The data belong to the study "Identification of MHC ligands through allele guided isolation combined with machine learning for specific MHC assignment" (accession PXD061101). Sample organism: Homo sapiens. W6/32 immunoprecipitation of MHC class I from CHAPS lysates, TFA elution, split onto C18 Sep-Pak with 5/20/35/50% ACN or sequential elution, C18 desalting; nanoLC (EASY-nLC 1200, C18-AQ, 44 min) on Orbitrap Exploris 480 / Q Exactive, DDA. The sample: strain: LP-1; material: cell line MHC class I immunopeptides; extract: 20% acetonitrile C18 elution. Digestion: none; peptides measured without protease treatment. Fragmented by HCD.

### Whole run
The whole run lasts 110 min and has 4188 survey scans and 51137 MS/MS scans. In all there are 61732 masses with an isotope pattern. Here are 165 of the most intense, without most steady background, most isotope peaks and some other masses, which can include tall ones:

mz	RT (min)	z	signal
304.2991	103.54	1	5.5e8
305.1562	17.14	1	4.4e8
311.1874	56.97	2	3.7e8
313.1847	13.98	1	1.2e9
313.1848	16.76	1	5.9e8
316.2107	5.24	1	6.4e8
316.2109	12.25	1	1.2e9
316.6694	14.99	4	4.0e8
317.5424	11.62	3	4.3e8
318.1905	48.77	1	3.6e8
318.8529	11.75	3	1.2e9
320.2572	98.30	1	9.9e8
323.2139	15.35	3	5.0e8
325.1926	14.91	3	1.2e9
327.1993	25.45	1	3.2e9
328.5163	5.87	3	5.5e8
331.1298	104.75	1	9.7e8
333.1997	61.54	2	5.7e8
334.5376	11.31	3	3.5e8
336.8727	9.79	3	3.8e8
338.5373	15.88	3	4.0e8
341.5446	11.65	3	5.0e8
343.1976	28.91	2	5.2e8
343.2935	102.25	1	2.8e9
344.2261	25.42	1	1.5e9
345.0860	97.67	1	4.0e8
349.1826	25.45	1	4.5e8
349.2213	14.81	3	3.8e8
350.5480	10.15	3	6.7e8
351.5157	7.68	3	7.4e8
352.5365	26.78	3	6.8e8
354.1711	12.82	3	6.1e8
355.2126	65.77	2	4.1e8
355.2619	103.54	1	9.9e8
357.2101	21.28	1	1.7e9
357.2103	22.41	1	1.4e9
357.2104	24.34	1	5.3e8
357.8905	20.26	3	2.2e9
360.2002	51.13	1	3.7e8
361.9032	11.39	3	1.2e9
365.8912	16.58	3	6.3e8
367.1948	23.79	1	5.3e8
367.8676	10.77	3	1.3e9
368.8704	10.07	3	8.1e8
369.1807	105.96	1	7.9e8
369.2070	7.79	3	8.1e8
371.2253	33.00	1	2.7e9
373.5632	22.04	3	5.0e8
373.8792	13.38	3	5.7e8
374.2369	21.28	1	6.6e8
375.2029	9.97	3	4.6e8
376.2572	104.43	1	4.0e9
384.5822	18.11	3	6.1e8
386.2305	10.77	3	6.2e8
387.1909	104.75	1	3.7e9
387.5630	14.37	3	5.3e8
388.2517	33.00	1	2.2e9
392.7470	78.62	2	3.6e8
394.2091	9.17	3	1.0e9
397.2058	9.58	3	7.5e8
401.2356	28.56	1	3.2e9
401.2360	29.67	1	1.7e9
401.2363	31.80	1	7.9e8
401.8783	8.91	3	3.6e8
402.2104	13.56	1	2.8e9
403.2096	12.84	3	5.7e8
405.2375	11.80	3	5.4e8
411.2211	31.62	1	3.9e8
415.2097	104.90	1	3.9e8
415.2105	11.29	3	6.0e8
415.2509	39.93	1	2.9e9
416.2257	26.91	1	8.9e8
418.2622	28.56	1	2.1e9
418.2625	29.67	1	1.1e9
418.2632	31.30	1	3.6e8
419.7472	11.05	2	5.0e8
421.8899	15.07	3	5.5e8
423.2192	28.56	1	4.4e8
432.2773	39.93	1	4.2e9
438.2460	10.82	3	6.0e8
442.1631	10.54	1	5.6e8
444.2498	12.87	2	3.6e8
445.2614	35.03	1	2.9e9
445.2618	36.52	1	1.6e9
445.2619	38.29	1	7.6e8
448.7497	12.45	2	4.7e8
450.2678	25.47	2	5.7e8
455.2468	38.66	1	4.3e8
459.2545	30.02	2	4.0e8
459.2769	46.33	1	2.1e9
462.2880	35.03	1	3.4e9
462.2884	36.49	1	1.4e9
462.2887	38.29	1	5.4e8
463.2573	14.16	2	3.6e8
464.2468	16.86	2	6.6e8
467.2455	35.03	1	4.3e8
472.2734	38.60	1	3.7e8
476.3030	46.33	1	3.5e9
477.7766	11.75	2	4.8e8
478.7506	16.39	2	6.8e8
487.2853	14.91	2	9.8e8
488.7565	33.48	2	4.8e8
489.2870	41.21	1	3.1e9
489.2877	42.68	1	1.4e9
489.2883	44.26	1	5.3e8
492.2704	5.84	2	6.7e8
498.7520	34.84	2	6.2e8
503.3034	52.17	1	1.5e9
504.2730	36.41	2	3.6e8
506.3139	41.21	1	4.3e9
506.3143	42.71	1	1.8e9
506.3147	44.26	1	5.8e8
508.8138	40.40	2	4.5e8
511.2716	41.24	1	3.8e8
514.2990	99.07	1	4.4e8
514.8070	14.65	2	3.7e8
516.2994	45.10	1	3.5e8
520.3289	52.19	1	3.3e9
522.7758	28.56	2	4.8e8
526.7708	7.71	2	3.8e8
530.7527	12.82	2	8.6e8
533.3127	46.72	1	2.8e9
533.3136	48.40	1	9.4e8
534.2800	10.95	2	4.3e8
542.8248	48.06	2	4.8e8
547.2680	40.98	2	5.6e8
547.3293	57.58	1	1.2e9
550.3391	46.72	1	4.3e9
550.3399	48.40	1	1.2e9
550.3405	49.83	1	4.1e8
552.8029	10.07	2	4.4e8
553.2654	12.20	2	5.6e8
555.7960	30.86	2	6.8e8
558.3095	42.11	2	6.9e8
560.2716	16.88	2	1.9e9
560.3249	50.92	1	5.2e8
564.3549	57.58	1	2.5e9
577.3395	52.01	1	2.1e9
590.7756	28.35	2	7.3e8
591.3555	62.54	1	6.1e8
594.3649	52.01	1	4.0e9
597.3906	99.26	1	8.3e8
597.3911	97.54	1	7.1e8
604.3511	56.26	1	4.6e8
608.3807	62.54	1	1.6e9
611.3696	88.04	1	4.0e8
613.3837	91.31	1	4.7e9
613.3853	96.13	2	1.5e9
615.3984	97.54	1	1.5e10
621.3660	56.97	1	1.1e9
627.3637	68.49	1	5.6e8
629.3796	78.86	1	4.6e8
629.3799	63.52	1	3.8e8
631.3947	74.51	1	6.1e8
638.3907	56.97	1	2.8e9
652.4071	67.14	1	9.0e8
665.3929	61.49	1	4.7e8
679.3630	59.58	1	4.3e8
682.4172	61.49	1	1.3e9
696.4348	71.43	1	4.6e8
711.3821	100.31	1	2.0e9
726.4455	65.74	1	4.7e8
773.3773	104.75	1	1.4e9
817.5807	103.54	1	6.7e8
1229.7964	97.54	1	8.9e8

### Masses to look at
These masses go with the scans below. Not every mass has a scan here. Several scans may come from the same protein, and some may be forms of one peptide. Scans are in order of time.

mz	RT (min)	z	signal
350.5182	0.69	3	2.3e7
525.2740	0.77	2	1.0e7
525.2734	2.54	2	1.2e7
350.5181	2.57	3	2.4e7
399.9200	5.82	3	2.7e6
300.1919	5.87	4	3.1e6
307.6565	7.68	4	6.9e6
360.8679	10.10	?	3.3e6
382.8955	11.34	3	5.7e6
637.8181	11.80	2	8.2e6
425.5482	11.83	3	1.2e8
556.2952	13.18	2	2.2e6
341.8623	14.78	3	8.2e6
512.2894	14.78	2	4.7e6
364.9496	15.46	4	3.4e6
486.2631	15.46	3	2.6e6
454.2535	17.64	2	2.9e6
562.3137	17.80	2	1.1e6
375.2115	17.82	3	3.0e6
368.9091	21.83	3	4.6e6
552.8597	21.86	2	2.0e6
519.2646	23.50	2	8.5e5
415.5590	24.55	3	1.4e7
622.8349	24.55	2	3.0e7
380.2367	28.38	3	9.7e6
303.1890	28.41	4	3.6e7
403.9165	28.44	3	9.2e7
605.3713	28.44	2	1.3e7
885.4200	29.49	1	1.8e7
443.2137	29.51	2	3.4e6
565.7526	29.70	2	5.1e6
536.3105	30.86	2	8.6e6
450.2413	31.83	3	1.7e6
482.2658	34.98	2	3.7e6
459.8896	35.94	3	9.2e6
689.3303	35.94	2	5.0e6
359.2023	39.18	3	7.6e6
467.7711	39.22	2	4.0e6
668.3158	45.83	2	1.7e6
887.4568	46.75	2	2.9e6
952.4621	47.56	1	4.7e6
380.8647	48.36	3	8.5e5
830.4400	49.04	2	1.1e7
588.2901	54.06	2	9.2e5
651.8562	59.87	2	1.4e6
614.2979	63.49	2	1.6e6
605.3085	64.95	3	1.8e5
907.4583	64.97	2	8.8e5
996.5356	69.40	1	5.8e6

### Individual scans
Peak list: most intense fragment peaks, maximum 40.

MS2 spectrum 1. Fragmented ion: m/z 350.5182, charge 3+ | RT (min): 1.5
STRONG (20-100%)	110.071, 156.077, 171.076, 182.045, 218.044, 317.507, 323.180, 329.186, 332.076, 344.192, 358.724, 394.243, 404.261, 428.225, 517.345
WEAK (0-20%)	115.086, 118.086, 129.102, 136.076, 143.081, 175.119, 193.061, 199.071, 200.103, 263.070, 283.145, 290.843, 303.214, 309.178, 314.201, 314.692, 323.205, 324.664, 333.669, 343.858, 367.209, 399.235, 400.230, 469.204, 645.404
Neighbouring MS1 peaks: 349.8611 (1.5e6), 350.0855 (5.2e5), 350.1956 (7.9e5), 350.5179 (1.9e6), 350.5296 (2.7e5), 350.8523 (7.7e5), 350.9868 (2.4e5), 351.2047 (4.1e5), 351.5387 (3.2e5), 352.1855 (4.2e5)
ID: DM(ox)AAQITKR
Estimated probability: 99%
Lower-ranked matches: none close
Protein: HLA class I histocompatibility antigen, A alpha chain (HLA-A, P04439) (or a close relative)
Fragment matches: {"175.119": "y1", "199.071": "b2-CH4SO", "263.070": "b2", "303.214": "y2", "314.201": "y5-H2O(2+)", "314.692": "y5-NH3(2+)", "323.205": "y5(2+)", "329.186": "prec-CH4SO(3+)", "358.724": "y6(2+)", "394.243": "y7(2+)", "404.261": "y3", "469.204": "b5-CH4SO", "517.345": "y4", "645.404": "y5"}

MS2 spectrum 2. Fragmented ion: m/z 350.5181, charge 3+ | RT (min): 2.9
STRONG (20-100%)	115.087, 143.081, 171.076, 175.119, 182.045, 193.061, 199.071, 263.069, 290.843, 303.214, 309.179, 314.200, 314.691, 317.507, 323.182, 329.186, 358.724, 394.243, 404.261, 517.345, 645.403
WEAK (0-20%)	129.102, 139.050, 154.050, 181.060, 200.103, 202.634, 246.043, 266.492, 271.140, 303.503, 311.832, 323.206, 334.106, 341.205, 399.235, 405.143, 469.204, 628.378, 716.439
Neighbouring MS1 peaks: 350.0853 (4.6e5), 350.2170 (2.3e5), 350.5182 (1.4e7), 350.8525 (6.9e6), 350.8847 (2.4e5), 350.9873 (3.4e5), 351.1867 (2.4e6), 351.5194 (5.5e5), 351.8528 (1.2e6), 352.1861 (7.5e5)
Same precursor as scan 1. Recurring here: scan 1's y1, y2, y3, y4, y5, y5(2+), y6(2+) and y7(2+).
ID: DM(ox)AAQITKR
Estimated probability: 99%
Lower-ranked matches: none close
Protein: HLA class I histocompatibility antigen, A alpha chain (HLA-A, P04439) (or a close relative)
Fragment matches: {"115.087": "internal AA-CO", "143.081": "internal AA", "175.119": "y1", "199.071": "b2-CH4SO", "200.103": "internal AQ", "202.634": "y3(2+)", "263.069": "b2", "271.140": "internal AAQ", "303.214": "y2", "314.200": "y5-H2O(2+)", "314.691": "y5-NH3(2+)", "323.206": "y5(2+)", "329.186": "prec-CH4SO(3+)", "334.106": "b3", "358.724": "y6(2+)", "394.243": "y7(2+)", "404.261": "y3", "405.143": "b4", "469.204": "b5-CH4SO", "517.345": "y4", "628.378": "y5-NH3", "645.403": "y5", "716.439": "y6"}

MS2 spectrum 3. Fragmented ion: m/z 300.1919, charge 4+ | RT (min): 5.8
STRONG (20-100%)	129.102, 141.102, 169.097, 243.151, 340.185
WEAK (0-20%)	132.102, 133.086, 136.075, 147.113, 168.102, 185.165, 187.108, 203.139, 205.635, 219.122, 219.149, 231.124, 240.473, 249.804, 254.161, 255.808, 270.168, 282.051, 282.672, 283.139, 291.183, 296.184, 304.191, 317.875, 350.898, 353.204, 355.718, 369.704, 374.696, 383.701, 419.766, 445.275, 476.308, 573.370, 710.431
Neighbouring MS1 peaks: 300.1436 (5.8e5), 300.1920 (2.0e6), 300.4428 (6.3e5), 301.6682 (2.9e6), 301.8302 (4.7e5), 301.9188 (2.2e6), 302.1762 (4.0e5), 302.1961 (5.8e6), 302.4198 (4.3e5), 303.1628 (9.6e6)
ID: FVLKHKVAQK
Estimated probability: 90%
Lower-ranked matches: none close
Protein: Translocon-associated protein subunit gamma (SSR3, Q9UNL2)
Fragment matches: {"129.102": "y1-H2O", "147.113": "y1", "219.149": "a2", "304.191": "b5-H2O(2+)", "317.875": "y8(3+)", "350.898": "y9(3+)", "355.718": "y6(2+)", "419.766": "y7(2+)", "445.275": "y4", "476.308": "y8(2+)", "573.370": "y5", "710.431": "y6"}

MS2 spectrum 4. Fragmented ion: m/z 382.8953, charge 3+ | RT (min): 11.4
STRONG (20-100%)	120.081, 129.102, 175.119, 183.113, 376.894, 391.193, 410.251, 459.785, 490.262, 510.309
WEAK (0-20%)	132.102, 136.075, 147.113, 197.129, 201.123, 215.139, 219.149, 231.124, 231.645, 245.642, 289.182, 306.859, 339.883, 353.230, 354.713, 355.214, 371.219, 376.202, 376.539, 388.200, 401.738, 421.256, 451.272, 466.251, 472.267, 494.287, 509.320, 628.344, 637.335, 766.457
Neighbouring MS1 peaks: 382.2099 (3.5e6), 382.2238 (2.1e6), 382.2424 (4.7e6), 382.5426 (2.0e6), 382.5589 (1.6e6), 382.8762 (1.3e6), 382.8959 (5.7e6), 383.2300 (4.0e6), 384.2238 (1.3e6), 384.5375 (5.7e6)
ID: EVVNKRFVR
Estimated probability: 99%
Lower-ranked matches: none close
Protein: Mitochondrial inner membrane m-AAA protease component AFG3L2 (AFG3L2, Q9Y4W6)
Fragment matches: {"120.081": "imm(F)", "175.119": "y1", "201.123": "a2", "289.182": "y4(2+)", "306.859": "y7(3+)", "339.883": "y8(3+)", "353.230": "y5(2+)", "354.713": "b6-H2O(2+)", "376.894": "prec-H2O(3+)", "401.738": "y6-NH3(2+)", "410.251": "y6(2+)", "421.256": "y3", "451.272": "y7-NH3(2+)", "459.785": "y7(2+)", "509.320": "y8(2+)"}

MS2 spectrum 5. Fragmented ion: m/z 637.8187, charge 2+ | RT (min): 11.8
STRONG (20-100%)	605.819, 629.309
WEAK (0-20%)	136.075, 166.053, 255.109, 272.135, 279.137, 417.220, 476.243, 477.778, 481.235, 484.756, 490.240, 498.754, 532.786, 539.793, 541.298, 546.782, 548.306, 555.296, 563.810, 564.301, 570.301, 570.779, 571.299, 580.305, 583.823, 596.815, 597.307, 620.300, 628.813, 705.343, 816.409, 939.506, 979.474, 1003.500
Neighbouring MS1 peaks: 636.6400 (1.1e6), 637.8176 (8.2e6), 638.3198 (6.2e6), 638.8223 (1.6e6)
ID: DRYNRKYLM(ox)
Estimated probability: 99%
Lower-ranked matches: none close
Protein: Protein spinster homolog 1 (SPNS1, Q9H2V7)
Fragment matches: {"136.075": "imm(Y)", "166.053": "y1", "255.109": "b2-NH3", "272.135": "b2", "279.137": "y2", "417.220": "b6(2+)", "490.240": "b7-NH3(2+)", "498.754": "b7(2+)", "546.782": "b8-NH3(2+)", "548.306": "y8-CH4SO(2+)", "555.296": "b8(2+)", "570.301": "y4", "580.305": "y8(2+)", "605.819": "prec-CH4SO(2+)", "628.813": "prec-H2O(2+)", "629.309": "prec-NH3(2+)", "705.343": "b5", "816.409": "b6-NH3", "939.506": "y7-CH4SO", "979.474": "b7-NH3", "1003.500": "y7"}

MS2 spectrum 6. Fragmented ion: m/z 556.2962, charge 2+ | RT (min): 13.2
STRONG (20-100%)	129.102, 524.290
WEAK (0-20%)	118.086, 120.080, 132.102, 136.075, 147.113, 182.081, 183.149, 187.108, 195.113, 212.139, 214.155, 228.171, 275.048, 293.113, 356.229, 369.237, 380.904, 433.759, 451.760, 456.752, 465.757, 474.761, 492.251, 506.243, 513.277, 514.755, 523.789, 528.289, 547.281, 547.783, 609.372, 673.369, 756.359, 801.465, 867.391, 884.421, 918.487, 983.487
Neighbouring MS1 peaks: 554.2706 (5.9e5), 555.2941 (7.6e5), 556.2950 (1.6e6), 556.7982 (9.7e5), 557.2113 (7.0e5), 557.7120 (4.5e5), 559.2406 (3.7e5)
ID: KVQGLM(ox)KEY
Estimated probability: 99%
Lower-ranked matches: none close
Protein: Vam6/Vps39-like protein (VPS39, Q96JC1)
Fragment matches: {"136.075": "imm(Y)", "182.081": "y1", "228.171": "b2", "293.113": "y2-H2O", "356.229": "b3", "456.752": "b8-H2O(2+)", "465.757": "b8(2+)", "492.251": "y8(2+)", "547.783": "prec-NH3(2+)", "609.372": "b6-CH4SO", "673.369": "b6", "756.359": "y6", "801.465": "b7", "867.391": "y7-NH3", "884.421": "y7", "983.487": "y8"}

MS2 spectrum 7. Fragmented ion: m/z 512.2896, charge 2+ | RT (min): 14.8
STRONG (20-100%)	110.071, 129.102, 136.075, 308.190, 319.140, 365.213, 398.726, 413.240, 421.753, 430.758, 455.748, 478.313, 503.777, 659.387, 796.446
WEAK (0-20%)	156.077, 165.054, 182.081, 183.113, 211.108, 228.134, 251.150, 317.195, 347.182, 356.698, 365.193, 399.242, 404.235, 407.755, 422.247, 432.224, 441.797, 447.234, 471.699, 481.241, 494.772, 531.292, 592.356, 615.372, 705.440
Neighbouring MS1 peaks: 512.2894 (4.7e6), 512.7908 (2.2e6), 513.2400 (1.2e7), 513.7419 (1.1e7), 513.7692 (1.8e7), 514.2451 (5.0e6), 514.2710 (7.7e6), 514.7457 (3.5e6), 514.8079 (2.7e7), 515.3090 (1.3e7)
ID: LNHKVLHY
Estimated probability: 99%
Lower-ranked matches: none close
Protein: Engulfment and cell motility protein 2 (ELMO2, Q96JJ3)
Fragment matches: {"110.071": "imm(H)", "136.075": "imm(Y)", "182.081": "y1", "211.108": "b2-NH3", "228.134": "b2", "251.150": "internal LH", "319.140": "y2", "347.182": "b3-H2O", "365.193": "b3", "398.726": "y6(2+)", "413.240": "b7-NH3(2+)", "421.753": "b7(2+)", "432.224": "y3", "447.234": "y7-NH3(2+)", "455.748": "y7(2+)", "478.313": "internal HKVL", "503.777": "prec-NH3(2+)", "531.292": "y4", "592.356": "b5", "659.387": "y5", "705.440": "b6", "796.446": "y6"}

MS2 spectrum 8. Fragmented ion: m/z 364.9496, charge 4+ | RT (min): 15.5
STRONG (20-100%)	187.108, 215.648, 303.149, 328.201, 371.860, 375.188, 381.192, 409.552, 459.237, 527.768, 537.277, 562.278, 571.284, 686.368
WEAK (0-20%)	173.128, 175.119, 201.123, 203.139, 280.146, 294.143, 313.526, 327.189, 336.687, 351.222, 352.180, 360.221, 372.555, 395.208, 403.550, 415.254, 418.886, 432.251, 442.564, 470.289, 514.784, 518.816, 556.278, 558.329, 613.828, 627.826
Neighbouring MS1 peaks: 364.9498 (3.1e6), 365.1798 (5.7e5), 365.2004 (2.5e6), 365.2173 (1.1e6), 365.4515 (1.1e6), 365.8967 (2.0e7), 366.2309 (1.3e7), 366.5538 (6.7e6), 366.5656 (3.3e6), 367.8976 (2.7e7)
ID: APRPDSRHHSLAL
Estimated probability: 90%
Lower-ranked matches: none close
Protein: tRNA-splicing endonuclease subunit Sen34 (TSEN34, Q9BSV6)
Fragment matches: {"203.139": "y2", "352.180": "b9(3+)", "381.192": "b10(3+)", "418.886": "b11(3+)", "442.564": "b12(3+)", "459.237": "b8(2+)", "527.768": "b9(2+)", "537.277": "b5", "562.278": "b10-H2O(2+)", "571.284": "b10(2+)", "627.826": "b11(2+)"}

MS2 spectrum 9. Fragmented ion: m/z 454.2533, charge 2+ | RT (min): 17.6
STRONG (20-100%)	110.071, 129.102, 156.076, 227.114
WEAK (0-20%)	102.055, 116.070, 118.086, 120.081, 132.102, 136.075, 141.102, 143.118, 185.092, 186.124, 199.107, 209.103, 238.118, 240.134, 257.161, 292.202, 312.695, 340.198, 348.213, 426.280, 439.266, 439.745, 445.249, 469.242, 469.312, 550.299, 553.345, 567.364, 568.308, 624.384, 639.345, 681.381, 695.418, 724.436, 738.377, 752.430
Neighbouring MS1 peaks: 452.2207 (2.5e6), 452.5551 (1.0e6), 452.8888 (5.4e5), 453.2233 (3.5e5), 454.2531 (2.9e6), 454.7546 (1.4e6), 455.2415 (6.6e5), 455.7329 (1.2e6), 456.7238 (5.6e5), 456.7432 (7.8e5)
ID: (pyro)-QTAGKVLAH
Estimated probability: 99%
Lower-ranked matches: none close
Protein: Steroid hormone receptor ERR1 (ESRRA, P11474)
Fragment matches: {"110.071": "imm(H)", "156.076": "y1", "185.092": "a2", "186.124": "internal GK", "209.103": "y2-H2O", "227.114": "y2", "257.161": "internal AGK", "312.695": "y6(2+)", "340.198": "y3", "348.213": "y7(2+)", "439.266": "y4", "445.249": "prec-H2O(2+)", "469.242": "b5", "550.299": "b6-H2O", "567.364": "y5", "568.308": "b6", "624.384": "y6", "695.418": "y7", "724.436": "a8", "752.430": "b8"}

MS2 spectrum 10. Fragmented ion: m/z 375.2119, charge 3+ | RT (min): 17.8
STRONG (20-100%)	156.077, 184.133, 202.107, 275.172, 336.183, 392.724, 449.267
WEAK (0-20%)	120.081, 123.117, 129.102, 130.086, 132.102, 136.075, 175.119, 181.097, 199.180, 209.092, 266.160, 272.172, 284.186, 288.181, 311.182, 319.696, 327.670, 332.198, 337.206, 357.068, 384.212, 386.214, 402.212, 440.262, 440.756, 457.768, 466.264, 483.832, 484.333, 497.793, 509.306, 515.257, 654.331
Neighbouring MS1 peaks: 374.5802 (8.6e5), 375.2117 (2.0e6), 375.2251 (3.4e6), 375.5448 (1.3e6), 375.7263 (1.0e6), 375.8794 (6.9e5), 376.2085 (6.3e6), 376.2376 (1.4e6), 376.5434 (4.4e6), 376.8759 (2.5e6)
ID: EPLLRENPR
Estimated probability: 99%
Lower-ranked matches: none close
Protein: Ribonucleoside-diphosphate reductase subunit M2 (RRM2, P31350)
Fragment matches: {"175.119": "y1", "209.092": "b2-H2O", "272.172": "y2", "327.670": "y5-NH3(2+)", "332.198": "y8(3+)", "336.183": "y5(2+)", "384.212": "y6-NH3(2+)", "386.214": "y3", "392.724": "y6(2+)", "440.262": "y7-H2O(2+)", "440.756": "y7-NH3(2+)", "449.267": "y7(2+)", "497.793": "y8(2+)", "515.257": "y4", "654.331": "y5-NH3"}

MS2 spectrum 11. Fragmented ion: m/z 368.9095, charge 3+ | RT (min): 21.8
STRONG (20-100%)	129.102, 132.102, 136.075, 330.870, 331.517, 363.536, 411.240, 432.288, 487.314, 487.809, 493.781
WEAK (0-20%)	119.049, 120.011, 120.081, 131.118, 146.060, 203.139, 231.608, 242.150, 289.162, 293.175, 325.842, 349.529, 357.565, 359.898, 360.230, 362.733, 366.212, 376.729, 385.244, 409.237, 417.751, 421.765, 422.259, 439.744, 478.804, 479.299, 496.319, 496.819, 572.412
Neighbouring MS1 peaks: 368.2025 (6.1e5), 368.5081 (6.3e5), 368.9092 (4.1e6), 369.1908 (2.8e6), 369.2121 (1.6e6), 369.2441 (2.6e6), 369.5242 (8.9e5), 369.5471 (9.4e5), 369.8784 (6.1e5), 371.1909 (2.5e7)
ID: LQYKKKIAL
Estimated probability: 99%
Lower-ranked matches: none close
Protein: DCC-interacting protein 13-alpha (APPL1, Q9UKG1)
Fragment matches: {"132.102": "y1", "136.075": "imm(Y)", "203.139": "y2", "242.150": "b2", "432.288": "y7(2+)", "478.804": "b8-NH3(2+)", "487.314": "b8(2+)", "487.809": "y8-NH3(2+)", "496.319": "y8(2+)", "496.819": "y8(2+) M+1", "572.412": "y5"}

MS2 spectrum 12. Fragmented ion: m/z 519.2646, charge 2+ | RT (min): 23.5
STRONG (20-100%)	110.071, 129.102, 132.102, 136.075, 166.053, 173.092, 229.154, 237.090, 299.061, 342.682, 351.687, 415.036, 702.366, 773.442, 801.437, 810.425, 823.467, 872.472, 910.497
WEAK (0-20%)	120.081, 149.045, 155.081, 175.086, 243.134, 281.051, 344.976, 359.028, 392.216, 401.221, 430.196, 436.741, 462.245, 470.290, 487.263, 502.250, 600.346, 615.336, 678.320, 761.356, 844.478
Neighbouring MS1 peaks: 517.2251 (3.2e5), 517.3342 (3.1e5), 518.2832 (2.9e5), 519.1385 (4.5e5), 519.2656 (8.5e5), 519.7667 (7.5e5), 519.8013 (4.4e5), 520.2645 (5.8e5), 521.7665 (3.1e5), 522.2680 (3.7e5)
ID: (pyro)-QPRHISVAM(ox)
Estimated probability: 99%
Lower-ranked matches: none close
Protein: Beta-1,4-galactosyltransferase 1 (B4GALT1, P15291)
Fragment matches: {"110.071": "imm(H)", "166.053": "y1", "173.092": "y2-CH4SO", "237.090": "y2", "342.682": "b6-H2O(2+)", "351.687": "b6(2+)", "392.216": "b7-H2O(2+)", "401.221": "b7(2+)", "436.741": "b8(2+)", "487.263": "prec-CH4SO(2+)", "502.250": "b4", "615.336": "b5", "702.366": "b6", "773.442": "a7", "801.437": "b7", "844.478": "a8", "872.472": "b8"}

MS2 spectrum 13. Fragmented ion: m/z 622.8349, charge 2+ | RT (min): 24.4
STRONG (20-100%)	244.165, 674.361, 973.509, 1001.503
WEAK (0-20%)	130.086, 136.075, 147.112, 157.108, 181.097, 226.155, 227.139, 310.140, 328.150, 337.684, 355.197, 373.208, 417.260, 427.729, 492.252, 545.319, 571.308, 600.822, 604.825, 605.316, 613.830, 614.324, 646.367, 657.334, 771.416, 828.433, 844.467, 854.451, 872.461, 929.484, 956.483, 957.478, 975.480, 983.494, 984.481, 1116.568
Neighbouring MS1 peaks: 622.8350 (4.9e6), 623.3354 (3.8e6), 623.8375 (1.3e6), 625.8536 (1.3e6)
ID: RIFQEPTEPK
Estimated probability: 99%
Lower-ranked matches: none close
Protein: Ribonucleoside-diphosphate reductase subunit M2 (RRM2, P31350)
Fragment matches: {"130.086": "y1-NH3", "147.112": "y1", "226.155": "y2-H2O", "227.139": "y2-NH3", "244.165": "y2", "310.140": "internal EPT-H2O", "328.150": "internal EPT", "337.684": "b5(2+)", "355.197": "y3-H2O", "373.208": "y3", "417.260": "b3", "427.729": "b7-H2O(2+)", "492.252": "b8-H2O(2+)", "545.319": "b4", "571.308": "y5", "613.830": "prec-H2O(2+)", "614.324": "prec-NH3(2+)", "646.367": "a5", "657.334": "b5-NH3", "674.361": "b5", "771.416": "b6", "844.467": "a7", "854.451": "b7-H2O", "872.461": "b7", "973.509": "a8", "975.480": "y8", "983.494": "b8-H2O", "984.481": "b8-NH3", "1001.503": "b8"}

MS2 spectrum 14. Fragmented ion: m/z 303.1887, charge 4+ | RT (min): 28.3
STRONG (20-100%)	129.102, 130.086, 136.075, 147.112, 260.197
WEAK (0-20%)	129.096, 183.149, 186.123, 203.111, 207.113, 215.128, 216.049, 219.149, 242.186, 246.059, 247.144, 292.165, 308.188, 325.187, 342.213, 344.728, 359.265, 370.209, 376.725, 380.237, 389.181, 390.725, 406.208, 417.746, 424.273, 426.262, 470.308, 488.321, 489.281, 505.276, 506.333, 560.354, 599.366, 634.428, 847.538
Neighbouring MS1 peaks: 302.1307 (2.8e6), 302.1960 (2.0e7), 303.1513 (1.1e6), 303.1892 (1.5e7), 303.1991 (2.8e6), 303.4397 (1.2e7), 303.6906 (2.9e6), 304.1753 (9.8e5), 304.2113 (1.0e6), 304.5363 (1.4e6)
ID: AYKNVKFVLK
Estimated probability: 99%
Lower-ranked matches: none close
Protein: Translocon-associated protein subunit gamma (SSR3, Q9UNL2)
Fragment matches: {"129.102": "y1-H2O", "130.086": "y1-NH3", "136.075": "imm(Y)", "147.112": "y1", "207.113": "a2", "219.149": "internal FV-CO", "242.186": "y2-H2O", "247.144": "internal FV", "260.197": "y2", "292.165": "internal YK", "342.213": "internal KNV", "359.265": "y3", "380.237": "y9(3+)", "406.208": "internal YKN", "424.273": "y7(2+)", "470.308": "internal KNVK", "488.321": "y8(2+)", "489.281": "internal NVKF", "505.276": "internal YKNV", "506.333": "y4", "634.428": "y5", "847.538": "y7"}

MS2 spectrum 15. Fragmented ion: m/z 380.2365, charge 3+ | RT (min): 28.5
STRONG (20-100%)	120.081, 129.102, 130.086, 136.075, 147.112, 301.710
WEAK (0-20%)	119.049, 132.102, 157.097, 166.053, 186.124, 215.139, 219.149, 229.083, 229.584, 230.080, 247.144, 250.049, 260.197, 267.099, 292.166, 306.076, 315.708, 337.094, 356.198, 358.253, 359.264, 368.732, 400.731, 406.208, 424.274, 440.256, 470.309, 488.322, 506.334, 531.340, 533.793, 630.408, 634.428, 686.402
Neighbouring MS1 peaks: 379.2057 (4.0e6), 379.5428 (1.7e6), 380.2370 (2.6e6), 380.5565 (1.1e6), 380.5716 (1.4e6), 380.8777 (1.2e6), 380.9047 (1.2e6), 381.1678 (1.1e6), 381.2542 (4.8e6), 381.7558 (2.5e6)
Compared with scan 14, this peptide measures about 71.04 Da lighter. Shared peaks include scan 14's y1, y2, y3, y4, y5, y7(2+) and y8(2+).
ID: YKNVKFVLK
Estimated probability: 99%
Lower-ranked matches: none close
Protein: Translocon-associated protein subunit gamma (SSR3, Q9UNL2)
Fragment matches: {"120.081": "imm(F)", "129.102": "y1-H2O", "130.086": "y1-NH3", "136.075": "imm(Y)", "147.112": "y1", "219.149": "internal FV-CO", "247.144": "internal FV", "260.197": "y2", "292.166": "b2", "359.264": "y3", "406.208": "b3", "424.274": "y7(2+)", "440.256": "b7(2+)", "470.309": "internal KNVK", "488.322": "y8(2+)", "506.334": "y4", "634.428": "y5"}

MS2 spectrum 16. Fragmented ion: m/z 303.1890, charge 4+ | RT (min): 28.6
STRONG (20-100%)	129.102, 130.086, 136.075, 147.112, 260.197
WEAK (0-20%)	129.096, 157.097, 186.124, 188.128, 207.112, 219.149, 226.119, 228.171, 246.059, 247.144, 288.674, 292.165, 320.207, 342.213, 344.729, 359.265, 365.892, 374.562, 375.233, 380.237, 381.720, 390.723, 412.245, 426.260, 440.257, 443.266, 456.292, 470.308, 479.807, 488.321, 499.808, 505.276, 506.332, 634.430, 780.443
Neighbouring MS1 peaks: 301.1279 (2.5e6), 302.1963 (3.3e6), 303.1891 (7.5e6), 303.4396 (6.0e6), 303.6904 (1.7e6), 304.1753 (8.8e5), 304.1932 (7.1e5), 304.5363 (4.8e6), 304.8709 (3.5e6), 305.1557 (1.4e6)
Same precursor as scan 14 and at about the same time. Shared peaks include scan 14's y1, y2, y3, y4, y5, y8(2+) and y9(3+).
ID: AYKNVKFVLK
Estimated probability: 99%
Lower-ranked matches: none close
Protein: Translocon-associated protein subunit gamma (SSR3, Q9UNL2)
Fragment matches: {"129.102": "y1-H2O", "130.086": "y1-NH3", "136.075": "imm(Y)", "147.112": "y1", "207.112": "a2", "219.149": "internal FV-CO", "228.171": "internal VK", "247.144": "internal FV", "260.197": "y2", "292.165": "internal YK", "342.213": "internal KNV", "359.265": "y3", "380.237": "y9(3+)", "470.308": "internal KNVK", "479.807": "y8-NH3(2+)", "488.321": "y8(2+)", "505.276": "internal YKNV", "506.332": "y4", "634.430": "y5"}

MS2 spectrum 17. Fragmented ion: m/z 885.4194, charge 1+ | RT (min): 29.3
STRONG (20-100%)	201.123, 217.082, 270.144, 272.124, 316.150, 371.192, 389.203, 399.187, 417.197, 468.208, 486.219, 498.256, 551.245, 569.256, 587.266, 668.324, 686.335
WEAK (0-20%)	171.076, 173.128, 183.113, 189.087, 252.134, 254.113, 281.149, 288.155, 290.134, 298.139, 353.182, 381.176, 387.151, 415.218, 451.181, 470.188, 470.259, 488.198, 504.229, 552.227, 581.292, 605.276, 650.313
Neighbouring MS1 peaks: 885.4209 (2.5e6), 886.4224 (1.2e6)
ID: SEVTSTVY
Estimated probability: 98%
Lower-ranked matches: none close
Protein: Zinc transporter ZIP6 (SLC39A6, Q13433)
Fragment matches: {"173.128": "internal VT-CO", "183.113": "internal VT-H2O", "189.087": "a2", "201.123": "internal VT", "217.082": "b2", "272.124": "internal TST-H2O", "281.149": "y2", "288.155": "a3", "290.134": "internal TST", "316.150": "b3", "389.203": "a4", "399.187": "b4-H2O", "417.197": "b4", "486.219": "b5-H2O", "504.229": "b5", "587.266": "b6-H2O", "605.276": "b6", "686.335": "b7-H2O"}

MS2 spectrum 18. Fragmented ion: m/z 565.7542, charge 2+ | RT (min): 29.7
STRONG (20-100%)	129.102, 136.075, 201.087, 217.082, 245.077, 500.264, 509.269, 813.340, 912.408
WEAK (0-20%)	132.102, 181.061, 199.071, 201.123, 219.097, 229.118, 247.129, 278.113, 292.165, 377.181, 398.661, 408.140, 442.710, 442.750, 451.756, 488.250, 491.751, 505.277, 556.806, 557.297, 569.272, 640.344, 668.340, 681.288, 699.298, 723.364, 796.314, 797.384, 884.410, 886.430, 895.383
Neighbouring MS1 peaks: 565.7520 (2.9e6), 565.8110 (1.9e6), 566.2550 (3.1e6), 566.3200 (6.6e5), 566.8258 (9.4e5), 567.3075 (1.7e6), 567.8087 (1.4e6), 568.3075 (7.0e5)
ID: DEYKYNVEA
Estimated probability: 99%
Lower-ranked matches: none close
Protein: CCR4-NOT transcription complex subunit 1 (CNOT1, A5YKK6)
Fragment matches: {"136.075": "imm(Y)", "201.087": "y2-H2O", "201.123": "internal VE-CO", "217.082": "a2", "219.097": "y2", "229.118": "internal VE", "245.077": "b2", "278.113": "internal YN", "292.165": "internal YK", "377.181": "internal YNV", "398.661": "b6-NH3(2+)", "408.140": "b3", "505.277": "internal KYNV", "569.272": "internal YKYN", "681.288": "b5-H2O", "699.298": "b5", "723.364": "y6", "796.314": "b6-NH3", "813.340": "b6", "884.410": "a7", "886.430": "y7", "895.383": "b7-NH3", "912.408": "b7"}

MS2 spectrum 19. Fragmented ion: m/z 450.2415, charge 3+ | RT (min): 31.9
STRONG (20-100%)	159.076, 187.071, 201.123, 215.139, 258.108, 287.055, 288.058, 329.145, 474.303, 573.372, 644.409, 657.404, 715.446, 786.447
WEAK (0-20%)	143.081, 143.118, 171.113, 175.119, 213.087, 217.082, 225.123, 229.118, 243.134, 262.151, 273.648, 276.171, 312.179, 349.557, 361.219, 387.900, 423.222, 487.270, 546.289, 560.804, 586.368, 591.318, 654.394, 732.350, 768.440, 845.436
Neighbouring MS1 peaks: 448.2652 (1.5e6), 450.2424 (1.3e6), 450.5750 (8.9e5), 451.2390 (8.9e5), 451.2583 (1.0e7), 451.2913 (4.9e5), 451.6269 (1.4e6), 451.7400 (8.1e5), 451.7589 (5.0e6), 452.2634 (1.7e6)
ID: DLFKLGEPHHR
Estimated probability: 99%
Lower-ranked matches: none close
Protein: Plexin-A1 (PLXNA1, Q9UIW2) (or a close relative)
Fragment matches: {"175.119": "y1", "201.123": "a2", "225.123": "y3(2+)", "229.118": "b2", "273.648": "y4(2+)", "312.179": "y2", "423.222": "y7(2+)", "487.270": "y8(2+)", "546.289": "y4", "560.804": "y9(2+)", "732.350": "y6", "845.436": "y7"}

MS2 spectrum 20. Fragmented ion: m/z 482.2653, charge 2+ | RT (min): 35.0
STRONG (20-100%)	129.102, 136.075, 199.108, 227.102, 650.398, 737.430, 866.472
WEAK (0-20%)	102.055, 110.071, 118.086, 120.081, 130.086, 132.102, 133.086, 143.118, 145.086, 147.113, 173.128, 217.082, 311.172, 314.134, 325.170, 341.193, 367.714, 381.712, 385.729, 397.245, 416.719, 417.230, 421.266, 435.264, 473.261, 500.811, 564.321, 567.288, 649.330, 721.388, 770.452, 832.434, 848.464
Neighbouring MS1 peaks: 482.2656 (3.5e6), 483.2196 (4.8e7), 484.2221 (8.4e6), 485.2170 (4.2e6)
ID: PESPRPPAL
Estimated probability: 99%
Lower-ranked matches: none close
Protein: HCLS1-associated protein X-1 (HAX1, O00165)
Fragment matches: {"102.055": "imm(E)", "132.102": "y1", "199.108": "a2", "217.082": "internal ES", "227.102": "b2", "314.134": "b3", "341.193": "internal SPR", "397.245": "y4", "416.719": "b8(2+)", "473.261": "prec-H2O(2+)", "567.288": "b5", "650.398": "y6", "737.430": "y7", "832.434": "b8", "848.464": "y8-H2O", "866.472": "y8"}

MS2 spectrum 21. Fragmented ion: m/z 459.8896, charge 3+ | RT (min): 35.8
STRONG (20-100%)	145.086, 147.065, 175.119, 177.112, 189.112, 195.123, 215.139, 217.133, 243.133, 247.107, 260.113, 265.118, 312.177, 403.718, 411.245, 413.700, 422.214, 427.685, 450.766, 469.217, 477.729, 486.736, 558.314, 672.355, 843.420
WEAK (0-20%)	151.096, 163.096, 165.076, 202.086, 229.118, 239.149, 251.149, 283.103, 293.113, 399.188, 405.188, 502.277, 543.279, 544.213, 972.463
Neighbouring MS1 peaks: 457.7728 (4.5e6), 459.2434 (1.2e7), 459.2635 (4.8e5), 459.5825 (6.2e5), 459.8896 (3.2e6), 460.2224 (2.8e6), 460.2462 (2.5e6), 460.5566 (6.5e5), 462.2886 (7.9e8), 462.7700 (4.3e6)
ID: EYLEGNNFVHR
Estimated probability: 99%
Lower-ranked matches: none close
Protein: Tyrosine-protein kinase CSK (CSK, P41240)
Fragment matches: {"175.119": "y1", "215.139": "internal LE-CO", "243.133": "internal LE", "265.118": "a2", "293.113": "b2", "312.177": "y2", "411.245": "y3", "413.700": "y7-NH3(2+)", "422.214": "y7(2+)", "477.729": "y8-H2O(2+)", "486.736": "y8(2+)", "543.279": "y9(2+)", "558.314": "y4", "672.355": "y5", "843.420": "y7", "972.463": "y8"}

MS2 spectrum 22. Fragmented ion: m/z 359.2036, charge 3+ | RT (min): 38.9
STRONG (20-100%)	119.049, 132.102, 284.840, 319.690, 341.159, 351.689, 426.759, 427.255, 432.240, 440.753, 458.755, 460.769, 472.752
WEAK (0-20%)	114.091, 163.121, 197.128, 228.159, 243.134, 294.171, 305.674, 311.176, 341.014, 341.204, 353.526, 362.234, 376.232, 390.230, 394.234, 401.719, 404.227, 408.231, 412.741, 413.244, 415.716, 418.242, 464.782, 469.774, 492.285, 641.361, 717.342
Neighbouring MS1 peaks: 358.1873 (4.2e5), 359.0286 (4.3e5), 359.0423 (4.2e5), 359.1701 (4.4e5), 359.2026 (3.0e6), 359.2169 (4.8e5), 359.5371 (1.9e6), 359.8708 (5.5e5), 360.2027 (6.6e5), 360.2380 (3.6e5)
ID: M(ox)RLERLEL
Estimated probability: 95%
Lower-ranked matches: none close
Protein: SUN domain-containing protein 2 (SUN2, Q9UH99)
Fragment matches: {"114.091": "y1-H2O", "132.102": "y1", "243.134": "y2-H2O", "351.689": "b5(2+)", "353.526": "prec-NH3(3+)", "408.231": "b6(2+)", "464.782": "y7(2+)", "472.752": "b7(2+)", "641.361": "y5-H2O"}

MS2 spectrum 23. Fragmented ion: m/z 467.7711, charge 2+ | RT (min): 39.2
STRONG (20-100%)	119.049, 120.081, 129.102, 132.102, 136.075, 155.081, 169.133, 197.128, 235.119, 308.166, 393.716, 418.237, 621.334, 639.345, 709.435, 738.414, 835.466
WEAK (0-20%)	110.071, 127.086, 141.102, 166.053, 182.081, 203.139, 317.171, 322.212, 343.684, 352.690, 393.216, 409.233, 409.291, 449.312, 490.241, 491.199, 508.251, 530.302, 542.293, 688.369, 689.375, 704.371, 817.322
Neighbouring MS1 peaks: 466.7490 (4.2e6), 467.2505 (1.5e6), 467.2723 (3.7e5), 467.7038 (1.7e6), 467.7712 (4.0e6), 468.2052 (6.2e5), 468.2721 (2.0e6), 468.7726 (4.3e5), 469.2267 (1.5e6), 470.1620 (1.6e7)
ID: VPVPHTTAL
Estimated probability: 99%
Lower-ranked matches: none close
Protein: Beta-1,4-galactosyltransferase 1 (B4GALT1, P15291)
Fragment matches: {"110.071": "imm(H)", "132.102": "y1", "169.133": "a2", "197.128": "b2", "203.139": "y2", "235.119": "internal PH", "393.216": "b8-H2O(2+)", "409.233": "y8-H2O(2+)", "418.237": "y8(2+)", "508.251": "internal PHTTA", "542.293": "y5", "621.334": "y6-H2O", "639.345": "y6", "738.414": "y7", "835.466": "y8"}

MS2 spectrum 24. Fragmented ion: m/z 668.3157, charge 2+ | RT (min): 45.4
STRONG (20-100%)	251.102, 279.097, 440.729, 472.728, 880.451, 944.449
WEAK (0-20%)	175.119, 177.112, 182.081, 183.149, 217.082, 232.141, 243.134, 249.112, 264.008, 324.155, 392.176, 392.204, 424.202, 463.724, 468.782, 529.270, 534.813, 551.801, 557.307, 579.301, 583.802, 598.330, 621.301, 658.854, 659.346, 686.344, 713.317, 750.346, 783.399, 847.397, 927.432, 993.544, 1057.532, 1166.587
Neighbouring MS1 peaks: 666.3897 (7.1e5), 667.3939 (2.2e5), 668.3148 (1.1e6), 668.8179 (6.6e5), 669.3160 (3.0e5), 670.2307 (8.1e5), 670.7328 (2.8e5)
ID: DYLPPEM(ox)IEGR
Estimated probability: 99%
Lower-ranked matches: none close
Protein: Aurora kinase B (AURKB, Q96GD4) (or a close relative)
Fragment matches: {"175.119": "y1", "232.141": "y2", "243.134": "internal IE", "251.102": "a2", "279.097": "b2", "324.155": "internal PPE", "392.204": "y7-CH4SO(2+)", "424.202": "y7(2+)", "440.729": "y8-CH4SO(2+)", "463.724": "y8-H2O(2+)", "472.728": "y8(2+)", "529.270": "y9(2+)", "557.307": "y5-CH4SO", "621.301": "y5", "686.344": "y6-CH4SO", "713.317": "internal PPEM(ox)IE", "750.346": "y6", "783.399": "y7-CH4SO", "847.397": "y7", "880.451": "y8-CH4SO", "944.449": "y8", "1057.532": "y9"}

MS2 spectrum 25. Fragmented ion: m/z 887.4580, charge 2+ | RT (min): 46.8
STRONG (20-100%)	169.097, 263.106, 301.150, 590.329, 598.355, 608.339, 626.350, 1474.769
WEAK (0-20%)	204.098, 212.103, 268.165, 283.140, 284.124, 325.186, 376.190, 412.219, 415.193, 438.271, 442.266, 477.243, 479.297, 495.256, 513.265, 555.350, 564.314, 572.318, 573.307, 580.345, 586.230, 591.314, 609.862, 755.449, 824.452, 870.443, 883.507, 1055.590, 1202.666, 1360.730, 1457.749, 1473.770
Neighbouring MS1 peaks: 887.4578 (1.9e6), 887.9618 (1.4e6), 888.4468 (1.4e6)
ID: VDKVIQAQTAFSANPAN
Estimated probability: 90%
Lower-ranked matches: none close
Protein: Syntenin-1 (SDCBP, O00560)
Fragment matches: {"204.098": "y2", "283.140": "y3-H2O", "284.124": "y3-NH3", "301.150": "y3", "325.186": "b3-H2O", "415.193": "y4", "442.266": "b4", "555.350": "b5", "1473.770": "b14"}

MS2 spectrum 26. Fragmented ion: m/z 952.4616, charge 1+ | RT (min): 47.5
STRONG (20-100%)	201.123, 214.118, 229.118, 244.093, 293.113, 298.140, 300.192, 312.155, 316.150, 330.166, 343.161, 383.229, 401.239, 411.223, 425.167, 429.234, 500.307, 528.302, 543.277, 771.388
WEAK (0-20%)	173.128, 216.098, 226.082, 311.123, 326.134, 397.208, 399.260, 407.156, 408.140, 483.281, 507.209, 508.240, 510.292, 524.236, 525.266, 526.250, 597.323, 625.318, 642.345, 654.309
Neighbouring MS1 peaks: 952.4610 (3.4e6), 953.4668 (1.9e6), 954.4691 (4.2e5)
ID: VESLVNEY
Estimated probability: 99%
Lower-ranked matches: none close
Protein: Protein disulfide-isomerase A3 (PDIA3, P30101)
Fragment matches: {"201.123": "a2", "214.118": "internal VN", "216.098": "internal NE-CO", "226.082": "internal NE-H2O", "229.118": "b2", "244.093": "internal NE", "293.113": "y2-H2O", "300.192": "internal SLV", "311.123": "y2", "312.155": "internal ESL-H2O", "316.150": "b3", "330.166": "internal ESL", "343.161": "internal VNE", "401.239": "a4", "407.156": "y3-H2O", "411.223": "b4-H2O", "425.167": "y3", "429.234": "b4", "500.307": "a5", "507.209": "y4-NH3", "510.292": "b5-H2O", "524.236": "y4", "528.302": "b5", "625.318": "b6-NH3", "642.345": "b6", "771.388": "b7"}

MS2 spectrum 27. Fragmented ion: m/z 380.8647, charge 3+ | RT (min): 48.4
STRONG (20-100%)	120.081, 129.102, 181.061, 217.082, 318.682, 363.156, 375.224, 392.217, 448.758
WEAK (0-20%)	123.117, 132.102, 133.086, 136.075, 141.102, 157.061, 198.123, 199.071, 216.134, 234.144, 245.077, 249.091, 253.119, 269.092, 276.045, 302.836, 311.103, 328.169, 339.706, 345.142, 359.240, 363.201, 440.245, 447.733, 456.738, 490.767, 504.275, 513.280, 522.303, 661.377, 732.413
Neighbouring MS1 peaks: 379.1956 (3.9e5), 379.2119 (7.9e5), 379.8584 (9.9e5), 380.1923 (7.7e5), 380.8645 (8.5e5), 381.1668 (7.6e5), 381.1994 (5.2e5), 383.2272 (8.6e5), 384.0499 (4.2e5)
ID: DEFARYARL
Estimated probability: 99%
Lower-ranked matches: none close
Protein: Guided entry of tail-anchored proteins factor 1 (GET1, O00258)
Fragment matches: {"120.081": "imm(F)", "132.102": "y1", "136.075": "imm(Y)", "217.082": "a2", "245.077": "b2", "339.706": "y5(2+)", "359.240": "y3", "375.224": "y6(2+)", "440.245": "y7-NH3(2+)", "448.758": "y7(2+)", "504.275": "y8-H2O(2+)", "513.280": "y8(2+)", "522.303": "y4", "661.377": "y5-NH3", "732.413": "y6-NH3"}

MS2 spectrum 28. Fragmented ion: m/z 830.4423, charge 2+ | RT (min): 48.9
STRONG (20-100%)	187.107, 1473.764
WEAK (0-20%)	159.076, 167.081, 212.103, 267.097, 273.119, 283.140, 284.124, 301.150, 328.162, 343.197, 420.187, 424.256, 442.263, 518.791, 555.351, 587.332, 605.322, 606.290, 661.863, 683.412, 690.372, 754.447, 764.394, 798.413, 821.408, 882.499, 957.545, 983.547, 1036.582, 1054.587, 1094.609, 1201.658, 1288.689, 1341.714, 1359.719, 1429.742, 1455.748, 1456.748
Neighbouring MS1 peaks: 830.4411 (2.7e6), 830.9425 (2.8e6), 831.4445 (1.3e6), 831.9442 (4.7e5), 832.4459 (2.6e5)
Against scan 25, the neutral mass is about 114.03 Da lighter. Recurring here: scan 25's b4, b5 and b14.
ID: VDKVIQAQTAFSANPA
Estimated probability: 99%
Lower-ranked matches: none close
Protein: Syntenin-1 (SDCBP, O00560)
Fragment matches: {"159.076": "internal SA", "187.107": "y2", "212.103": "internal NP", "273.119": "internal SAN", "283.140": "y3-H2O", "284.124": "y3-NH3", "301.150": "y3", "328.162": "internal QAQ", "343.197": "b3", "420.187": "internal FSAN", "424.256": "b4-H2O", "442.263": "b4", "518.791": "b10-H2O(2+)", "555.351": "b5", "606.290": "y6", "683.412": "b6", "754.447": "b7", "882.499": "b8", "983.547": "b9", "1036.582": "b10-H2O", "1054.587": "b10", "1201.658": "b11", "1288.689": "b12", "1341.714": "b13-H2O", "1359.719": "b13", "1455.748": "b14-H2O", "1456.748": "b14-NH3", "1473.764": "b14"}

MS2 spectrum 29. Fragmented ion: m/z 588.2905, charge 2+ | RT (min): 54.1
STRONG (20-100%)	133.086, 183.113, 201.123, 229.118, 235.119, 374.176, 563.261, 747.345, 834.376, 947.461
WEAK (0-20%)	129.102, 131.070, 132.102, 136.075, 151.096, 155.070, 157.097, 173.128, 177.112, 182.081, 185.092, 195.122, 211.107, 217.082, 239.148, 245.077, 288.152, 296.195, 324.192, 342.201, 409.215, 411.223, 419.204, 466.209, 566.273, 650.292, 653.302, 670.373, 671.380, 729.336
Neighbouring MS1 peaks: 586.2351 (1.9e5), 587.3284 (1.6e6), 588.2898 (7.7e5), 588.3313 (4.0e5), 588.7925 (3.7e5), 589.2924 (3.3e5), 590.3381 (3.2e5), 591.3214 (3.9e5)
ID: EVISPSPHFY
Estimated probability: 99%
Lower-ranked matches: none close
Protein: Alpha-1,3-mannosyl-glycoprotein 4-beta-N-acetylglucosaminyltransferase B (MGAT4B, Q9UQ53)
Fragment matches: {"136.075": "imm(Y)", "157.097": "internal SP-CO", "182.081": "y1", "185.092": "internal SP", "201.123": "a2", "211.107": "b2-H2O", "229.118": "b2", "235.119": "internal PH", "324.192": "b3-H2O", "342.201": "b3", "374.176": "y6(2+)", "411.223": "b4-H2O", "419.204": "internal PSPH", "466.209": "y3", "563.261": "y4", "566.273": "internal PSPHF", "650.292": "y5", "729.336": "y6-H2O", "747.345": "y6", "834.376": "y7", "947.461": "y8"}

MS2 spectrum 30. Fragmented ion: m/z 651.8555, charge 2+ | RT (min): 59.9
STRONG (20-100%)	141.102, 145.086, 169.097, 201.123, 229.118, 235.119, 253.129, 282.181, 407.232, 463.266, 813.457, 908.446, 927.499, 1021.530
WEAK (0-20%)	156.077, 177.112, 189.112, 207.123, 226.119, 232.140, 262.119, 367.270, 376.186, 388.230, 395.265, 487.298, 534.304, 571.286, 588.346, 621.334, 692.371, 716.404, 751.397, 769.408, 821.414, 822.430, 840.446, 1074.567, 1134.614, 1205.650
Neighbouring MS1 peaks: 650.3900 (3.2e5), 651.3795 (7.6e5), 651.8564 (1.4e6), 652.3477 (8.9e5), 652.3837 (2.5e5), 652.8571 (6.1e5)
ID: PAILSEASAPIPH
Estimated probability: 99%
Lower-ranked matches: none close
Protein: Syntenin-1 (SDCBP, O00560)
Fragment matches: {"141.102": "a2", "156.077": "y1", "169.097": "b2", "201.123": "internal LS", "235.119": "y2-H2O", "253.129": "y2", "282.181": "b3", "367.270": "a4", "395.265": "b4", "463.266": "y4", "534.304": "y5", "621.334": "y6", "692.371": "y7", "751.397": "b8-H2O", "769.408": "b8", "821.414": "y8", "822.430": "b9-H2O", "840.446": "b9", "908.446": "y9", "1021.530": "y10", "1134.614": "y11", "1205.650": "y12"}

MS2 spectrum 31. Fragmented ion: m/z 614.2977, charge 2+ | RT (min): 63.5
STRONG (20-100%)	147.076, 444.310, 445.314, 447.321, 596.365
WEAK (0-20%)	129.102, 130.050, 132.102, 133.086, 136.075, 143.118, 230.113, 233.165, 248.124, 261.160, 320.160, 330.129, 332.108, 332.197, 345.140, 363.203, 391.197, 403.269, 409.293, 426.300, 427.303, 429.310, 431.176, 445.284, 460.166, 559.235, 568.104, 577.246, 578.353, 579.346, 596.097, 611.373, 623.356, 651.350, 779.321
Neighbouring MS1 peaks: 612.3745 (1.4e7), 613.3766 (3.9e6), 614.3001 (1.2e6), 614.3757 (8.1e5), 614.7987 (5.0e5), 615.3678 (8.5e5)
ID: FIAVGYVDDTQ
Estimated probability: 99%
Lower-ranked matches: none close
Protein: HLA class I histocompatibility antigen, A alpha chain (HLA-A, P04439)
Fragment matches: {"130.050": "y1-NH3", "136.075": "imm(Y)", "147.076": "y1", "230.113": "y2-H2O", "233.165": "a2", "248.124": "y2", "261.160": "b2", "320.160": "internal VGY", "330.129": "internal VDD", "332.108": "internal DDT", "332.197": "b3", "345.140": "y3-H2O", "391.197": "internal AVGY", "431.176": "internal VDDT", "460.166": "y4-H2O", "559.235": "y5-H2O", "577.246": "y5", "623.356": "a6", "651.350": "b6", "779.321": "y7-H2O"}

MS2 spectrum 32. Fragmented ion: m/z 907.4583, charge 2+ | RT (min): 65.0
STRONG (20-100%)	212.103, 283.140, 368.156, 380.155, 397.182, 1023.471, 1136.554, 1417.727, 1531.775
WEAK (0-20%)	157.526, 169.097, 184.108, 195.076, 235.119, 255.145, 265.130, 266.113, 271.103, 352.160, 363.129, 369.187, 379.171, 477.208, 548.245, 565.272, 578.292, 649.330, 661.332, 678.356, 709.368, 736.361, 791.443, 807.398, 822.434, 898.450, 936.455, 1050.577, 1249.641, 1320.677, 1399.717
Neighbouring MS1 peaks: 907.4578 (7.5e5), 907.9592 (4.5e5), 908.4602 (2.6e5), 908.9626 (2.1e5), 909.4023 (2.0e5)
ID: NPANPAILSEASAPIPHD
Estimated probability: 99%
Lower-ranked matches: none close
Protein: Syntenin-1 (SDCBP, O00560)
Fragment matches: {"169.097": "internal PA", "184.108": "a2", "195.076": "b2-NH3", "212.103": "b2", "235.119": "internal PH", "255.145": "a3", "265.130": "b3-H2O", "266.113": "b3-NH3", "271.103": "y2", "283.140": "b3", "368.156": "y3", "369.187": "a4", "379.171": "b4-H2O", "380.155": "b4-NH3", "397.182": "b4", "477.208": "b5-NH3", "548.245": "b6-NH3", "565.272": "b6", "578.292": "y5", "649.330": "y6", "661.332": "b7-NH3", "678.356": "b7", "709.368": "y14(2+)", "736.361": "y7", "791.443": "b8", "807.398": "y8", "898.450": "prec-H2O(2+)", "1023.471": "y10", "1136.554": "y11", "1249.641": "y12", "1320.677": "y13", "1399.717": "y14-H2O", "1417.727": "y14", "1531.775": "y15"}

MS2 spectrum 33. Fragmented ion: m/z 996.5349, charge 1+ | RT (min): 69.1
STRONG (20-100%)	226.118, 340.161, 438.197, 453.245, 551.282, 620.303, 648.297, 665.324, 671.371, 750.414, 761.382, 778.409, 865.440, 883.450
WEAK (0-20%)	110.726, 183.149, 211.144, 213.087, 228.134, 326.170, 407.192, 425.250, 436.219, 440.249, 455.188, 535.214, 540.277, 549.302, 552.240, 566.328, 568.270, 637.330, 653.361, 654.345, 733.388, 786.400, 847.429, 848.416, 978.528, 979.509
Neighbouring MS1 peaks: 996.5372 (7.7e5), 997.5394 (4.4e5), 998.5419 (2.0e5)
ID: LPDPQNISL
Estimated probability: 99%
Lower-ranked matches: none close
Protein: tRNA-splicing endonuclease subunit Sen15 (TSEN15, Q8WW01)
Fragment matches: {"183.149": "a2", "211.144": "b2", "213.087": "internal PD", "226.118": "internal PQ", "228.134": "internal NI", "326.170": "b3", "340.161": "internal PQN", "438.197": "internal PDPQ", "453.245": "internal PQNI", "455.188": "internal DPQN", "540.277": "internal PQNIS", "551.282": "b5", "552.240": "internal PDPQN", "637.330": "a6", "648.297": "b6-NH3", "653.361": "y6-H2O", "654.345": "y6-NH3", "665.324": "b6", "671.371": "y6", "750.414": "a7", "761.382": "b7-NH3", "778.409": "b7", "786.400": "y7", "847.429": "b8-H2O", "848.416": "b8-NH3", "865.440": "b8", "883.450": "y8", "978.528": "prec-H2O", "979.509": "prec-NH3"}

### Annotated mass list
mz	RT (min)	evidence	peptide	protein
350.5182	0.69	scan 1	DM(ox)AAQITKR	HLA-A (or a close relative)
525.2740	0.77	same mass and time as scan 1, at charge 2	DM(ox)AAQITKR	HLA-A (or a close relative)
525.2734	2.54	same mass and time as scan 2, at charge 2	DM(ox)AAQITKR	HLA-A (or a close relative)
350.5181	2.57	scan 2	DM(ox)AAQITKR	HLA-A (or a close relative)
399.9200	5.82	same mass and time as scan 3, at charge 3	FVLKHKVAQK	SSR3
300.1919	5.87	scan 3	FVLKHKVAQK	SSR3
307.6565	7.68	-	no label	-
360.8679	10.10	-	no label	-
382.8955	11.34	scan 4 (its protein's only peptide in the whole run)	EVVNKRFVR	AFG3L2 (rests on one peptide)
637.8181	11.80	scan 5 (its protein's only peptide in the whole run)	DRYNRKYLM(ox)	SPNS1 (rests on one peptide)
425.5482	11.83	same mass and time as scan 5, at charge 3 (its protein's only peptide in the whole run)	DRYNRKYLM(ox)	SPNS1 (rests on one peptide)
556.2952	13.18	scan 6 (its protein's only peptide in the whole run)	KVQGLM(ox)KEY	VPS39 (rests on one peptide)
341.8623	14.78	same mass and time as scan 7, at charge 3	LNHKVLHY	ELMO2
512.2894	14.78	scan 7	LNHKVLHY	ELMO2
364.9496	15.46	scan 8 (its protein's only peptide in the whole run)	APRPDSRHHSLAL	TSEN34 (rests on one peptide)
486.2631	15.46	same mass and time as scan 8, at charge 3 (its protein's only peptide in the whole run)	APRPDSRHHSLAL	TSEN34 (rests on one peptide)
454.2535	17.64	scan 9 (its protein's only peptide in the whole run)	(pyro)-QTAGKVLAH	ESRRA (rests on one peptide)
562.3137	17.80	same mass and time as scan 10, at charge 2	EPLLRENPR	RRM2
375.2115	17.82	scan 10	EPLLRENPR	RRM2
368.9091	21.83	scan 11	LQYKKKIAL	APPL1
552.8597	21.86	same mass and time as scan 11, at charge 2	LQYKKKIAL	APPL1
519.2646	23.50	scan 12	(pyro)-QPRHISVAM(ox)	B4GALT1
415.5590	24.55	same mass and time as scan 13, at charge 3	RIFQEPTEPK	RRM2
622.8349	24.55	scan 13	RIFQEPTEPK	RRM2
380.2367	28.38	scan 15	YKNVKFVLK	SSR3
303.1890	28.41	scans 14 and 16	AYKNVKFVLK	SSR3
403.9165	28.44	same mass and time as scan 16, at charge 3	AYKNVKFVLK	SSR3
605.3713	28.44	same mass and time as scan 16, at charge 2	AYKNVKFVLK	SSR3
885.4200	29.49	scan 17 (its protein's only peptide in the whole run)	SEVTSTVY	SLC39A6 (rests on one peptide)
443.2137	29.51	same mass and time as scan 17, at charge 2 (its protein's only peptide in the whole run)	SEVTSTVY	SLC39A6 (rests on one peptide)
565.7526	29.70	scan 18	DEYKYNVEA	CNOT1
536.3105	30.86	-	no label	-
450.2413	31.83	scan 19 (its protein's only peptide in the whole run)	DLFKLGEPHHR	PLXNA1 (or a close relative) (rests on one peptide)
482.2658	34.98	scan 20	PESPRPPAL	HAX1
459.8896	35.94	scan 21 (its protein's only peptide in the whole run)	EYLEGNNFVHR	CSK (rests on one peptide)
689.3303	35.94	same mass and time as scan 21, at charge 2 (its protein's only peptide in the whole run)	EYLEGNNFVHR	CSK (rests on one peptide)
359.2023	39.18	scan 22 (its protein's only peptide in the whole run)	M(ox)RLERLEL	SUN2 (rests on one peptide)
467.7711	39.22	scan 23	VPVPHTTAL	B4GALT1
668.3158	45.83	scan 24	DYLPPEM(ox)IEGR	AURKB (or a close relative)
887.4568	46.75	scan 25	VDKVIQAQTAFSANPAN	SDCBP
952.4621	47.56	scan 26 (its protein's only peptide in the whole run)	VESLVNEY	PDIA3 (rests on one peptide)
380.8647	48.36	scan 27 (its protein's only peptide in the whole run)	DEFARYARL	GET1 (rests on one peptide)
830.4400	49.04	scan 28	VDKVIQAQTAFSANPA	SDCBP
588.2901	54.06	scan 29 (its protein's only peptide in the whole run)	EVISPSPHFY	MGAT4B (rests on one peptide)
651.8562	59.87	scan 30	PAILSEASAPIPH	SDCBP
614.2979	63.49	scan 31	FIAVGYVDDTQ	HLA-A
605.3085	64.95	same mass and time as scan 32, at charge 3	NPANPAILSEASAPIPHD	SDCBP
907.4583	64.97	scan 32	NPANPAILSEASAPIPHD	SDCBP
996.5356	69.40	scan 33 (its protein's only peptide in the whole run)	LPDPQNISL	TSEN15 (rests on one peptide)

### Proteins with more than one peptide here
- Scans 1, 2 and 31: 2 peptides of HLA class I histocompatibility antigen, A alpha chain (HLA-A, P04439). These scans cover residues 46-56 and 161-169 of its 365 residues. 1 of the peptides could also come from a close relative.
- Scans 3, 14, 15 and 16: 3 peptides of Translocon-associated protein subunit gamma (SSR3, Q9UNL2). These scans cover residues 76-91 of its 185 residues.
- Scans 10 and 13: 2 peptides of Ribonucleoside-diphosphate reductase subunit M2 (RRM2, P31350). These scans cover residues 50-59 and 70-78 of its 389 residues.
- Scans 12 and 23: 2 peptides of Beta-1,4-galactosyltransferase 1 (B4GALT1, P15291). These scans cover residues 117-125 and 265-273 of its 398 residues.
- Scans 25, 28, 30 and 32: 4 peptides of Syntenin-1 (SDCBP, O00560). These scans cover residues 12-42 of its 298 residues.